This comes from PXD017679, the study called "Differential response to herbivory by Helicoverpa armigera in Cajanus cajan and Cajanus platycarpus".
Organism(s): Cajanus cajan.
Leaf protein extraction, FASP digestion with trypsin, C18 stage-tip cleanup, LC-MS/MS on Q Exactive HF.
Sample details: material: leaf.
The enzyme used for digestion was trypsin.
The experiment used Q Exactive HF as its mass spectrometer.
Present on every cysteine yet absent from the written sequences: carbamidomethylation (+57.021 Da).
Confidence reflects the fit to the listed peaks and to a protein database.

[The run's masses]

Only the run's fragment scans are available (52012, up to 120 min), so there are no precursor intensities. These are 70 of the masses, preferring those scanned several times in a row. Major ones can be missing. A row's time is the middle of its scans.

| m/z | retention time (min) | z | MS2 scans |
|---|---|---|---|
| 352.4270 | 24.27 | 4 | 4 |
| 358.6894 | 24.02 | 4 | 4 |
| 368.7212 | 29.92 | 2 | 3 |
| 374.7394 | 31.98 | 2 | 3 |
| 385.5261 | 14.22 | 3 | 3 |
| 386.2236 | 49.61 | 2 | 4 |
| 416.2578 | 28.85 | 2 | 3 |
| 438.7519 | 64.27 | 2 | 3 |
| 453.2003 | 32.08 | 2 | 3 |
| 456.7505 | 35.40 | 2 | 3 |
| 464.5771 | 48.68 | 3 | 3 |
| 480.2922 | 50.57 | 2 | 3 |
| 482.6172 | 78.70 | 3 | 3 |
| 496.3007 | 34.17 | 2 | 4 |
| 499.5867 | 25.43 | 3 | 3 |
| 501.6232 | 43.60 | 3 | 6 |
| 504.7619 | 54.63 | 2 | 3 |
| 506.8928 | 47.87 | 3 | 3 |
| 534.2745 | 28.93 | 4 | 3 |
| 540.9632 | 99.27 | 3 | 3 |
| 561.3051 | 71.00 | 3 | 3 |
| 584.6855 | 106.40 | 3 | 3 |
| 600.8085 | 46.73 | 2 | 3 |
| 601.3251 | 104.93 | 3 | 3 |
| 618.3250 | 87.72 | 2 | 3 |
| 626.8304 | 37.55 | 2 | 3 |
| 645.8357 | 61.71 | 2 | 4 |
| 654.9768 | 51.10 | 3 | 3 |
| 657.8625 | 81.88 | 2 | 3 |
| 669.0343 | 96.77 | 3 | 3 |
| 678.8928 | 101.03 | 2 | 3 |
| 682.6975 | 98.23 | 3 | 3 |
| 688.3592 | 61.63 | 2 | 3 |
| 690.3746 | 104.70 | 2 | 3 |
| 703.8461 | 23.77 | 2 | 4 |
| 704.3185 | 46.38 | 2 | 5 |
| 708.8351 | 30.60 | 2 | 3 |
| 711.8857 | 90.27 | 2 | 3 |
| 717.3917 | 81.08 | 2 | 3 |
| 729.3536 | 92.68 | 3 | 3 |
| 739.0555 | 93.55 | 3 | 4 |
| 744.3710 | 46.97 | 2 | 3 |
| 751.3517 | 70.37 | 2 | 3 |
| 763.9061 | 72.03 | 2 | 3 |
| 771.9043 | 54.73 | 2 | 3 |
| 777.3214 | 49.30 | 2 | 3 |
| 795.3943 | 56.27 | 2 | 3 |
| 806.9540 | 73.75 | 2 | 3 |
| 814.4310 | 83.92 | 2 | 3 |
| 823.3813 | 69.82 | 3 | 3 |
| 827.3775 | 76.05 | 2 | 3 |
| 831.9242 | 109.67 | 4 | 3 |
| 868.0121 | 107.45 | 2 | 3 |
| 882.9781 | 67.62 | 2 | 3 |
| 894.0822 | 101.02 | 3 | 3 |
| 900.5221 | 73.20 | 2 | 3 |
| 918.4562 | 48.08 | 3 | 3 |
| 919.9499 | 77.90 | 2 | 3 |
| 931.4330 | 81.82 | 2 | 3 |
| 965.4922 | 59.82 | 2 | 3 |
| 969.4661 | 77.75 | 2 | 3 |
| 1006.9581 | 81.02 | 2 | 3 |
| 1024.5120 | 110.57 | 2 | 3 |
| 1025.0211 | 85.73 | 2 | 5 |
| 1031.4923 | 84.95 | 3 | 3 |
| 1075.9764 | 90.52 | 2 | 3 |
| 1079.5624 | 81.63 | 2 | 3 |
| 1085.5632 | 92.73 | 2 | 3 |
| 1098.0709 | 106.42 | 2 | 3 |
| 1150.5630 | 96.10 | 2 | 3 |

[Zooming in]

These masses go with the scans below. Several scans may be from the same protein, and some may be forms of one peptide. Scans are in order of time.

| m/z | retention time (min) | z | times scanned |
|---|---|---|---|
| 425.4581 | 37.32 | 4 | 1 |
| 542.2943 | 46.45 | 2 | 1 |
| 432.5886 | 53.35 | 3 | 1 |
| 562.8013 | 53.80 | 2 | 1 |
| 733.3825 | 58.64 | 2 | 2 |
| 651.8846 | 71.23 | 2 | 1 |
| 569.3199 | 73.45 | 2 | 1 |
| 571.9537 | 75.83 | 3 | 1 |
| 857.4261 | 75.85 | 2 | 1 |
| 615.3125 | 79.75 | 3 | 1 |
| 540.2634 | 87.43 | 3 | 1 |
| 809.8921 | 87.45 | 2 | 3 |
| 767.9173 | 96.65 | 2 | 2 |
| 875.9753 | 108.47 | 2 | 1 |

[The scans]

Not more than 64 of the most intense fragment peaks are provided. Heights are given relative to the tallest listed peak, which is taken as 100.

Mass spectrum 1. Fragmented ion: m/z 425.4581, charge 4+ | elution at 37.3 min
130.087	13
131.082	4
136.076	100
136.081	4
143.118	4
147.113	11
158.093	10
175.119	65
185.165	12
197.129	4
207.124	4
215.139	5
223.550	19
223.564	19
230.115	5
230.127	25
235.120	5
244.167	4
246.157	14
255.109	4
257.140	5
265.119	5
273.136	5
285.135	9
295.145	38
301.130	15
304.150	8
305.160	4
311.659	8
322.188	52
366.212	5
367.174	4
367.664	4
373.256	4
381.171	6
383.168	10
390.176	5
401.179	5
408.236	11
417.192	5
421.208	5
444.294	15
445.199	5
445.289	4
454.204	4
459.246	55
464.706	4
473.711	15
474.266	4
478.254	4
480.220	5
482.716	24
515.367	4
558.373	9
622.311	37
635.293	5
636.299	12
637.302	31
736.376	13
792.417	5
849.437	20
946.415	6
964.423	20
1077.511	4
Ion assignments: 175.12 [y1 +R] | 322.19 [y2 +F] | 459.25 [y3 +H] | 230.13 [y3++] | 622.31 [y4 +Y] | 311.66 [y4++] | 792.42 [y6 +GL] | 849.44 [y7 +G] | 401.18 [b3 +EDR] | 635.29 [b5 +PH] | 390.18 [b7++ +GS] | 454.20 [b9++ +AG] | 964.42 [b10 +G] | 482.72 [b10++] | 1077.51 [b11 +L] | 158.09 [y1-NH3] | 305.16 [y2-NH3] | 383.17 [b3-H2O] | 480.22 [b4-H2O] | 381.17 [b7-H2O++] | 445.20 [b9-H2O++] | 946.42 [b10-H2O] | 473.71 [b10-H2O++] | 207.12 [int. PH-CO] | 235.12 [int. PH] | 257.14 [int. HF-CO] | 273.14 [int. YH-CO] | 285.14 [int. HF] | 301.13 [int. YH] | 136.08 [imm Y]
Peptide candidates: {"EDRPHGSAGGLYHFR": 0.99}

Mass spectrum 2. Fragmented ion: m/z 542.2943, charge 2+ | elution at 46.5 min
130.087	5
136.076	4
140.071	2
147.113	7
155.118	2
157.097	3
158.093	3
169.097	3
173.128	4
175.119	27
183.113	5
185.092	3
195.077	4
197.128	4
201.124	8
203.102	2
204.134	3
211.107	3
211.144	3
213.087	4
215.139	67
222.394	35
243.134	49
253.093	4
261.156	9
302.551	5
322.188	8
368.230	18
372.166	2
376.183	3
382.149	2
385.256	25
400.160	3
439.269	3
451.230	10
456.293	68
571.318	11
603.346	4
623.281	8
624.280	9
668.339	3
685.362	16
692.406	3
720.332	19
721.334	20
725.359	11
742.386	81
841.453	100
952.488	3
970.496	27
Ion assignments: 175.12 [y1 +R] | 385.26 [y3 +PL] | 456.29 [y4 +A] | 571.32 [y5 +D] | 685.36 [y6 +N] | 742.39 [y7 +G] | 841.45 [y8 +V] | 970.50 [y9 +E] | 243.13 [b2 +IE] | 158.09 [y1-NH3] | 368.23 [y3-NH3] | 439.27 [y4-NH3] | 668.34 [y6-NH3] | 725.36 [y7-NH3] | 952.49 [y9-H2O] | 215.14 [a2] | 157.10 [int. VG] | 169.10 [int. AP] | 211.14 [int. PL]
Peptide candidates: {"IEVGNDAPLR": 0.99}

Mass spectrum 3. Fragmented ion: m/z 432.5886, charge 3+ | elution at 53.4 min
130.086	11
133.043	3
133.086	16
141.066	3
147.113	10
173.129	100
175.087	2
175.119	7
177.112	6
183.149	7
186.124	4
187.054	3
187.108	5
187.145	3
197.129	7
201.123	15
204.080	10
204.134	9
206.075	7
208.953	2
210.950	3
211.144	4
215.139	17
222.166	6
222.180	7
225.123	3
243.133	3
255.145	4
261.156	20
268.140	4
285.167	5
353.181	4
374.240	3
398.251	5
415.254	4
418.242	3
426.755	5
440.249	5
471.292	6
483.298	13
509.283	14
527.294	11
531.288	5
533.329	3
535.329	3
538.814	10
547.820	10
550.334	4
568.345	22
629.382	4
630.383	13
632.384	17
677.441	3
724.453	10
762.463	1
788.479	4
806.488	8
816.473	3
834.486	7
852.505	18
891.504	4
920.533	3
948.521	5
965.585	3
Ion assignments: no assignments
Peptide candidates: no peptide assigned
Some peaks fit a peptide that may have been co-isolated: SLELQRPPLGGK (3+, m/z 432.25): 147.11 [y1] | 201.12 [b2] | 204.13 [y2] | 261.16 [y3] | 374.24 [y4] | 471.29 [y5] | 568.35 [y6] | 852.51 [y8] | 965.59 [y9]

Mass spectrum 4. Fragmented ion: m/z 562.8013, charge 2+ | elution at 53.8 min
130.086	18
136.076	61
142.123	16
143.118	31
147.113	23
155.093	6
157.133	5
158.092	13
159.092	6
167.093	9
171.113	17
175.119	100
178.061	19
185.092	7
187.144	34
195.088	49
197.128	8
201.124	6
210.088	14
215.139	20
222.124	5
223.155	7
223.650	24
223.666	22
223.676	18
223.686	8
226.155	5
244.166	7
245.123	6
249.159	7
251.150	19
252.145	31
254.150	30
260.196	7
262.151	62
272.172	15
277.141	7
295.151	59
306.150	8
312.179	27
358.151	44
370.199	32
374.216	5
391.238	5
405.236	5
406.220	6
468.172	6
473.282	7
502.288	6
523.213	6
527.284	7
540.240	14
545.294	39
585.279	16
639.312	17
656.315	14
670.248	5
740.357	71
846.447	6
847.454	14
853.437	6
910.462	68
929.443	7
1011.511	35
Ion assignments: 175.12 [y1 +R] | 262.15 [y2 +S] | 540.24 [y4 +YD] | 639.31 [y5 +V] | 740.36 [y6 +T] | 853.44 [y7 +I] | 910.46 [y8 +G] | 1011.51 [y9 +T] | 215.14 [b2 +IT] | 158.09 [y1-NH3] | 245.12 [y2-NH3] | 523.21 [y4-NH3] | 197.13 [b2-H2O] | 254.15 [b3-H2O] | 187.14 [a2] | 244.17 [a3] | 143.12 [int. GI-CO] | 171.11 [int. GI] | 201.12 [int. TV] | 136.08 [imm Y]
Peptide candidates: {"ITGITVYDSR": 0.99}

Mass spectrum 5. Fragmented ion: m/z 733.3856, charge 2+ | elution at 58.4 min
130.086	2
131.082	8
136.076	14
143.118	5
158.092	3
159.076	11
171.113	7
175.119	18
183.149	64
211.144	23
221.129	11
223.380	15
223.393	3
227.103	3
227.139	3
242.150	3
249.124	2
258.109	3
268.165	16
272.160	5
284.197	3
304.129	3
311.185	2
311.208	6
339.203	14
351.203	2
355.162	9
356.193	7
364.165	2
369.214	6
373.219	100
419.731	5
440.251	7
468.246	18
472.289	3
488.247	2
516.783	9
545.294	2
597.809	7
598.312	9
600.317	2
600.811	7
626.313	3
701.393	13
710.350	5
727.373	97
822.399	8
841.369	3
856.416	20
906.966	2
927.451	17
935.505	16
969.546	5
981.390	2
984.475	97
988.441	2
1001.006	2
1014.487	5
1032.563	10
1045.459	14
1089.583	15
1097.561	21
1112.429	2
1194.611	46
Ion assignments: 175.12 [y1 +R] | 373.22 [y3 +PT] | 488.25 [y4 +D] | 727.37 [y7 +PAA] | 856.42 [y8 +E] | 927.45 [y9 +A] | 984.48 [y10 +G] | 1097.56 [y11 +I] | 1194.61 [y12 +P] | 597.81 [y12++] | 159.08 [b2 +SA] | 272.16 [b3 +L] | 369.21 [b4 +P] | 158.09 [y1-NH3] | 356.19 [y3-NH3] | 710.35 [y7-NH3] | 351.20 [b4-H2O] | 131.08 [a2] | 143.12 [int. IG-CO] | 171.11 [int. IG] | 183.15 [int. LP-CO] | 211.14 [int. LP] | 227.10 [int. EP] | 242.15 [int. IGA] | 258.11 [int. GAE] | 268.17 [int. PIG] | 339.20 [int. PIGA] | 355.16 [int. GAEP] | 468.25 [int. PIGAE] | 598.31 [y12++ M+1]
Peptide candidates: {"SALPIGAEPAADPTR": 0.99}

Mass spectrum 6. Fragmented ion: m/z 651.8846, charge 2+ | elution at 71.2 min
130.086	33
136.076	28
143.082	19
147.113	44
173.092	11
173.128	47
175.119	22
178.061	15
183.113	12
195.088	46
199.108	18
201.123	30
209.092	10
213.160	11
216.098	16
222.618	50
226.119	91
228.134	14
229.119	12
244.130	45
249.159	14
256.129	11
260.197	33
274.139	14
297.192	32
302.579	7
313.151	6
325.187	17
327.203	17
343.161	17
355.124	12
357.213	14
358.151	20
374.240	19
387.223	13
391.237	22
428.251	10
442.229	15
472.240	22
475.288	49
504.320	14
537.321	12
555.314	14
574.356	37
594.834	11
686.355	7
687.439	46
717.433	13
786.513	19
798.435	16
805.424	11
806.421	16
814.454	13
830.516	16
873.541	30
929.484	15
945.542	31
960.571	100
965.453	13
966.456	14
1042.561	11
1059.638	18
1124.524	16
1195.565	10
Ion assignments: 147.11 [y1 +K] | 260.20 [y2 +L] | 374.24 [y3 +N] | 475.29 [y4 +T] | 574.36 [y5 +V] | 687.44 [y6 +L] | 786.51 [y7 +V] | 873.54 [y8 +S] | 960.57 [y9 +S] | 1059.64 [y10 +V] | 143.08 [b2 +AA] | 244.13 [b3 +T] | 130.09 [y1-NH3] | 357.21 [y3-NH3] | 226.12 [b3-H2O] | 325.19 [b4-H2O] | 173.09 [int. AT] | 173.13 [int. TV-CO] | 183.11 [int. TV-H2O] | 201.12 [int. TV] | 213.16 [int. VL] | 216.10 [int. TN] | 228.13 [int. NL] | 256.13 [int. VSS-H2O] | 274.14 [int. VSS] | 387.22 [int. SSVL] | 428.25 [int. LVTN]
Peptide candidates: {"AATVSSVLVTNLK": 0.99}

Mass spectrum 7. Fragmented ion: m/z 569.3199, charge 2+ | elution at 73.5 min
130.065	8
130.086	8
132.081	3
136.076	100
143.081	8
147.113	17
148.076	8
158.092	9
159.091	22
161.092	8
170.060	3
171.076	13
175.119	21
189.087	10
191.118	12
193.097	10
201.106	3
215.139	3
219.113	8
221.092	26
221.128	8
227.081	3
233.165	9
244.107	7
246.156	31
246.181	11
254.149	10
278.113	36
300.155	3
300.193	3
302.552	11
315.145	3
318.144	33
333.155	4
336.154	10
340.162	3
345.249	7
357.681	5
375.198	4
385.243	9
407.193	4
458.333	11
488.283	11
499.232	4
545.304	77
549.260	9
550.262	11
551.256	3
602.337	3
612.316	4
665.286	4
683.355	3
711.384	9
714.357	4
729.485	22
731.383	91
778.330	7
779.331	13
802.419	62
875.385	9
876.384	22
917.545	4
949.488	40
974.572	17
Ion assignments: 147.11 [y1 +K] | 246.18 [y2 +V] | 345.25 [y3 +V] | 458.33 [y4 +L] | 729.49 [y7 +GTI] | 917.55 [y9 +GM] | 974.57 [y10 +G] | 221.09 [b2 +YG] | 278.11 [b3 +G] | 130.09 [y1-NH3] | 193.10 [a2] | 385.24 [int. GTIL] | 136.08 [imm Y]
Peptide candidates: {"YGGMGTILVVK": 0.99}
Apparently also in the isolation window: STFAWGLEAR (2+, m/z 569.29): 175.12 [y1] | 189.09 [b2] | 246.16 [y2] | 336.15 [b3] | 375.20 [y3] | 407.19 [b4] | 488.28 [y4] | 545.30 [y5] | 731.38 [y6] | 802.42 [y7] | 949.49 [y8]

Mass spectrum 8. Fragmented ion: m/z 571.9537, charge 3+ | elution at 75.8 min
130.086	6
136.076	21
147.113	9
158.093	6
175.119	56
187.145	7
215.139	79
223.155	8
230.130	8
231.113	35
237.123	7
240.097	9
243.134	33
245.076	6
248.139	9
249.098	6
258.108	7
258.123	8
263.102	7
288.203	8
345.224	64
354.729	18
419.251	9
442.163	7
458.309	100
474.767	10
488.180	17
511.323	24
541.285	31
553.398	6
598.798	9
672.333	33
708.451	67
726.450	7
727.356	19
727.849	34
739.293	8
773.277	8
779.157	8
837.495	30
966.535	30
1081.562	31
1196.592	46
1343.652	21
Ion assignments: 175.12 [y1 +R] | 288.20 [y2 +I] | 345.22 [y3 +G] | 458.31 [y4 +L] | 708.45 [y6 +HI] | 354.73 [y6++] | 837.50 [y7 +E] | 419.25 [y7++] | 966.54 [y8 +E] | 1081.56 [y9 +D] | 541.29 [y9++] | 1196.59 [y10 +D] | 598.80 [y10++] | 1343.65 [y11 +F] | 672.33 [y11++] | 243.13 [b2 +LE] | 158.09 [y1-NH3] | 474.77 [y8-H2O++] | 727.36 [y12-H2O++] | 727.85 [y12-NH3++] | 215.14 [a2] | 240.10 [int. EQ-H2O] | 245.08 [int. DE] | 258.11 [int. EQ] | 263.10 [int. FD]
Peptide candidates: {"LEQFDDEEHILGIR": 0.99}

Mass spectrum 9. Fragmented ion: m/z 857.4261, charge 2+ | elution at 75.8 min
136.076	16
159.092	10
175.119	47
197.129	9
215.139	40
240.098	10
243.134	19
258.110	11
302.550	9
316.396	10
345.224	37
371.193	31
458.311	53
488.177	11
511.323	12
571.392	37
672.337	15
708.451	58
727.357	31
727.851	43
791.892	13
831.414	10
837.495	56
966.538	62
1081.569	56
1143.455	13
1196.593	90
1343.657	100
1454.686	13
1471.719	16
The same neutral mass as scan 8, in a different charge state and at about the same time. Shared peaks include scan 8's y4, y6, y7, y8, y9, y10, y11 and y11++.
Ion assignments: 175.12 [y1 +R] | 345.22 [y3 +GI] | 458.31 [y4 +L] | 571.39 [y5 +I] | 708.45 [y6 +H] | 837.50 [y7 +E] | 966.54 [y8 +E] | 1081.57 [y9 +D] | 1196.59 [y10 +D] | 1343.66 [y11 +F] | 672.34 [y11++] | 1471.72 [y12 +Q] | 243.13 [b2 +LE] | 371.19 [b3 +Q] | 1143.46 [b9] | 1454.69 [y12-NH3] | 727.36 [y12-H2O++] | 727.85 [y12-NH3++] | 215.14 [a2] | 240.10 [int. EQ-H2O] | 258.11 [int. EQ]
Peptide candidates: {"LEQFDDEEHILGIR": 0.99}

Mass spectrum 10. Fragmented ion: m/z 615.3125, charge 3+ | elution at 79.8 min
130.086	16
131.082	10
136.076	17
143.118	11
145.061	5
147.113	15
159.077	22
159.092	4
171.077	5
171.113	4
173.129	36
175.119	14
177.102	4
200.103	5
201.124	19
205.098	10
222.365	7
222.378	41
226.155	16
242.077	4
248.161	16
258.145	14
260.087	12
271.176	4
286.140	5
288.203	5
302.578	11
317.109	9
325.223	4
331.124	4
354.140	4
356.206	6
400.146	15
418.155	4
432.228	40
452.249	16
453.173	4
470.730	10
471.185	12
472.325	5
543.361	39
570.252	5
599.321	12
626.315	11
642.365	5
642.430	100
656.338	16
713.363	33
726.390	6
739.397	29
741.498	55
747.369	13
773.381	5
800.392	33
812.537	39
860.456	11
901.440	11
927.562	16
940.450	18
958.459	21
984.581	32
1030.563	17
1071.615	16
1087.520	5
Ion assignments: 147.11 [y1 +K] | 248.16 [y2 +T] | 452.25 [y4 +GF] | 599.32 [y5 +F] | 656.34 [y6 +G] | 713.36 [y7 +G] | 800.39 [y8 +S] | 901.44 [y9 +T] | 958.46 [y10 +G] | 226.16 [b2 +PK] | 325.22 [b3 +V] | 626.32 [b6 +EDG] | 739.40 [b7 +I] | 130.09 [y1-NH3] | 940.45 [y10-H2O] | 470.73 [y10-H2O++] | 1087.52 [y11-H2O] | 286.14 [int. DGI]
Peptide candidates: {"PKVEDGIFGTSGGFGFTK": 0.99}

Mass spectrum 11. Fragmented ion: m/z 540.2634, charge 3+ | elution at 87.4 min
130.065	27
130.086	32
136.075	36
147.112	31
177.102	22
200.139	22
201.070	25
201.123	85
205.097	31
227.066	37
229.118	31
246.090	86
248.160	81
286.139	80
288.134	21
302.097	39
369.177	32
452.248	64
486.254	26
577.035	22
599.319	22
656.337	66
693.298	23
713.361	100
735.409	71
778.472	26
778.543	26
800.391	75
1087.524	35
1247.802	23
Compared with scan 10, this peptide measures about 225.15 Da lighter. Recurring here: scan 10's y1, y2, y4, y5, y6, y7 and y8.
Ion assignments: 147.11 [y1 +K] | 248.16 [y2 +T] | 452.25 [y4 +GF] | 599.32 [y5 +F] | 656.34 [y6 +G] | 713.36 [y7 +G] | 800.39 [y8 +S] | 229.12 [b2 +VE] | 130.09 [y1-NH3] | 1087.52 [y11-H2O] | 201.12 [a2] | 177.10 [int. FG-CO] | 205.10 [int. FG] | 286.14 [int. DGI] | 302.10 [int. EDG]
Peptide candidates: {"VEDGIFGTSGGFGFTK": 0.99}

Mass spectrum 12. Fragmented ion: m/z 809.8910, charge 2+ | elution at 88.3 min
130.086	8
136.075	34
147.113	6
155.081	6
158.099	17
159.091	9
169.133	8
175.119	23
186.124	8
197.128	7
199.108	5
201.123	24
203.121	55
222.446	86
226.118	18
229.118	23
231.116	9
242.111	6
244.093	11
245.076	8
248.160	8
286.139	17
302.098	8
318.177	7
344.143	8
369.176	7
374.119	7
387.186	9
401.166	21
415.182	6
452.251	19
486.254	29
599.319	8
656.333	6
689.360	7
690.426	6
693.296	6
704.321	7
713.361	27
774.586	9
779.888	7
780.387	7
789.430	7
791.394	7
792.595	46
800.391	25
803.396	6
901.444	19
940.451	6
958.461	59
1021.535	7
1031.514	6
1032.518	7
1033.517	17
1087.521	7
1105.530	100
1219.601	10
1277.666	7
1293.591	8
The same neutral mass as scan 11, at another charge. Recurring here: that scan's b2, y1, y2, y4, y5, y6, y7 and y8.
Ion assignments: 147.11 [y1 +K] | 248.16 [y2 +T] | 452.25 [y4 +GF] | 599.32 [y5 +F] | 656.33 [y6 +G] | 713.36 [y7 +G] | 800.39 [y8 +S] | 901.44 [y9 +T] | 958.46 [y10 +G] | 1105.53 [y11 +F] | 229.12 [b2 +VE] | 344.14 [b3 +D] | 401.17 [b4 +G] | 130.09 [y1-NH3] | 940.45 [y10-H2O] | 1087.52 [y11-H2O] | 201.12 [a2] | 286.14 [int. DGI] | 302.10 [int. EDG] | 415.18 [int. EDGI]
Peptide candidates: {"VEDGIFGTSGGFGFTK": 0.99}

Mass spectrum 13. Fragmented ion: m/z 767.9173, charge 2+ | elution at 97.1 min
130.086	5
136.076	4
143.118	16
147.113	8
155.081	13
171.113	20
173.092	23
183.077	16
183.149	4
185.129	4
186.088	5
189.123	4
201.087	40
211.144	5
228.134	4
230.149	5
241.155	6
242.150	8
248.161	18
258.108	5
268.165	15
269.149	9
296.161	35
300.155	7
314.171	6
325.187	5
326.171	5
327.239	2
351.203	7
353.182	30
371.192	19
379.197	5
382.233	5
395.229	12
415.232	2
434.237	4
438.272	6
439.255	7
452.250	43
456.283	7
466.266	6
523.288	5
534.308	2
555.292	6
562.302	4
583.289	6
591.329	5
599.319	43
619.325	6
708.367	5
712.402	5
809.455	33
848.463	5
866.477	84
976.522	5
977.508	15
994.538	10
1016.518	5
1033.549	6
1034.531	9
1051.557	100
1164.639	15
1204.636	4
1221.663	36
Ion assignments: 147.11 [y1 +K] | 248.16 [y2 +T] | 395.23 [y3 +F] | 452.25 [y4 +G] | 599.32 [y5 +F] | 712.40 [y6 +L] | 809.46 [y7 +P] | 866.48 [y8 +G] | 994.54 [y9 +Q] | 1051.56 [y10 +G] | 1164.64 [y11 +L] | 1221.66 [y12 +G] | 201.09 [b2 +EA] | 314.17 [b3 +L] | 371.19 [b4 +G] | 130.09 [y1-NH3] | 230.15 [y2-H2O] | 434.24 [y4-H2O] | 848.46 [y8-H2O] | 976.52 [y9-H2O] | 977.51 [y9-NH3] | 1033.55 [y10-H2O] | 1034.53 [y10-NH3] | 1204.64 [y12-NH3] | 183.08 [b2-H2O] | 296.16 [b3-H2O] | 353.18 [b4-H2O] | 466.27 [b5-H2O] | 523.29 [b6-H2O] | 708.37 [b8-H2O] | 173.09 [a2] | 143.12 [int. LG-CO] | 155.08 [int. GP] | 171.11 [int. LG] | 183.15 [int. PL-CO] | 185.13 [int. AL] | 186.09 [int. GQ] | 211.14 [int. PL] | 228.13 [int. GLG] | 242.15 [int. ALG] | 268.17 [int. GPL] | 415.23 [int. GPLF] | 562.30 [int. PLFGF]
Peptide candidates: {"EALGLGQGPLFGFTK": 0.99}

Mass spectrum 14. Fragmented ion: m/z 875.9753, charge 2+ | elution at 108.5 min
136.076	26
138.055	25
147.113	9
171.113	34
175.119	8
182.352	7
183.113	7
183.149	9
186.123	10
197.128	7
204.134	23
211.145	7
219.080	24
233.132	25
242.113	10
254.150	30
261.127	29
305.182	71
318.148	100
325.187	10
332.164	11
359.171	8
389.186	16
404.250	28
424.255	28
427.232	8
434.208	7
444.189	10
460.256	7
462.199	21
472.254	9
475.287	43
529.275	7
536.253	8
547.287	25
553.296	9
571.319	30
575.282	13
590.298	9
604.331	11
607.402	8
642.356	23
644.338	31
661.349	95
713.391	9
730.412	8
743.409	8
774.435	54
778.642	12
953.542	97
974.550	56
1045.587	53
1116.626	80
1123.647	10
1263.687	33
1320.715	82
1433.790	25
Ion assignments: 147.11 [y1 +K] | 204.13 [y2 +G] | 305.18 [y3 +T] | 404.25 [y4 +V] | 475.29 [y5 +A] | 604.33 [y6 +E] | 661.35 [y7 +G] | 774.44 [y8 +L] | 974.55 [y10 +SL] | 1045.59 [y11 +A] | 1116.63 [y12 +A] | 1263.69 [y13 +F] | 1320.72 [y14 +G] | 1433.79 [y15 +L] | 171.11 [b2 +VA] | 318.15 [b3 +M(+15.99)] | 186.12 [y2-H2O] | 254.15 [b3-CH4SO] | 424.26 [b5-CH4SO] | 642.36 [b7-CH4SO] | 219.08 [int. AM(+15.99)] | 233.13 [int. M(+15.99)L-CO] | 261.13 [int. M(+15.99)L] | 332.16 [int. AM(+15.99)L] | 389.19 [int. AM(+15.99)LG]
Peptide candidates: {"VAM(+15.99)LGFAASLLGEAVTGK": 0.99}

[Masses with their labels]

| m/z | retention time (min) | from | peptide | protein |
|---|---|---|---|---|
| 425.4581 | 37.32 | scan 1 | EDRPHGSAGGLYHFR | Mannose-1-phosphate guanyltransferase alpha-B (A0A151RWS1) |
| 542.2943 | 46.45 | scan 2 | IEVGNDAPLR | Protein CLP1 homolog (A0A151RWZ1) |
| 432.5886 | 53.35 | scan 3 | not assigned | - |
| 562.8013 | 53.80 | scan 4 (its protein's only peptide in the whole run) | ITGITVYDSR | UPF0533 protein C5orf44 isogeny (A0A151T1V1) (rests on one peptide) |
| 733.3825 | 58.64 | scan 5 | SALPIGAEPAADPTR | Protein CLP1 homolog (A0A151RWZ1) |
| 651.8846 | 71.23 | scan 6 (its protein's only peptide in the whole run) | AATVSSVLVTNLK | Maf-like protein DDB-G0281937 (A0A151S905) (rests on one peptide) |
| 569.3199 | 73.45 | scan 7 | YGGMGTILVVK | Mannose-1-phosphate guanyltransferase alpha-B (A0A151RWS1) |
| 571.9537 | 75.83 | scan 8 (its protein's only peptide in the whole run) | LEQFDDEEHILGIR | Abscisic acid receptor PYL9 (A0A151SMT8) (rests on one peptide) |
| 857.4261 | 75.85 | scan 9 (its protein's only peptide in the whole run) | LEQFDDEEHILGIR | Abscisic acid receptor PYL9 (A0A151SMT8) (rests on one peptide) |
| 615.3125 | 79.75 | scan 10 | PKVEDGIFGTSGGFGFTK | Photosystem II 22 kDa protein, chloroplastic (A0A151SK37) |
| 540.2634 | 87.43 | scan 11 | VEDGIFGTSGGFGFTK | Photosystem II 22 kDa protein, chloroplastic (A0A151SK37) |
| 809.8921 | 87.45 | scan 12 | VEDGIFGTSGGFGFTK | Photosystem II 22 kDa protein, chloroplastic (A0A151SK37) |
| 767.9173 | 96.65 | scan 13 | EALGLGQGPLFGFTK | Photosystem II 22 kDa protein, chloroplastic (A0A151SK37) |
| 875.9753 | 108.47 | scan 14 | VAM(+15.99)LGFAASLLGEAVTGK | Photosystem II 22 kDa protein, chloroplastic (A0A151SK37) |

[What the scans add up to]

- Scans 1 and 7: 2 peptides of Mannose-1-phosphate guanyltransferase alpha-B (KK1_031367, A0A151RWS1). These scans cover residues 90-104 and 138-148 of its 402 residues.
- Scans 2 and 5: 2 peptides of Protein CLP1 homolog (KK1_031301, A0A151RWZ1). These scans cover residues 31-40 and 352-366 of its 438 residues.
- Scans 10, 11, 12, 13 and 14: 4 peptides of Photosystem II 22 kDa protein, chloroplastic (KK1_001349, A0A151SK37). These scans cover residues 78-95, 104-121 and 182-196 of its 270 residues.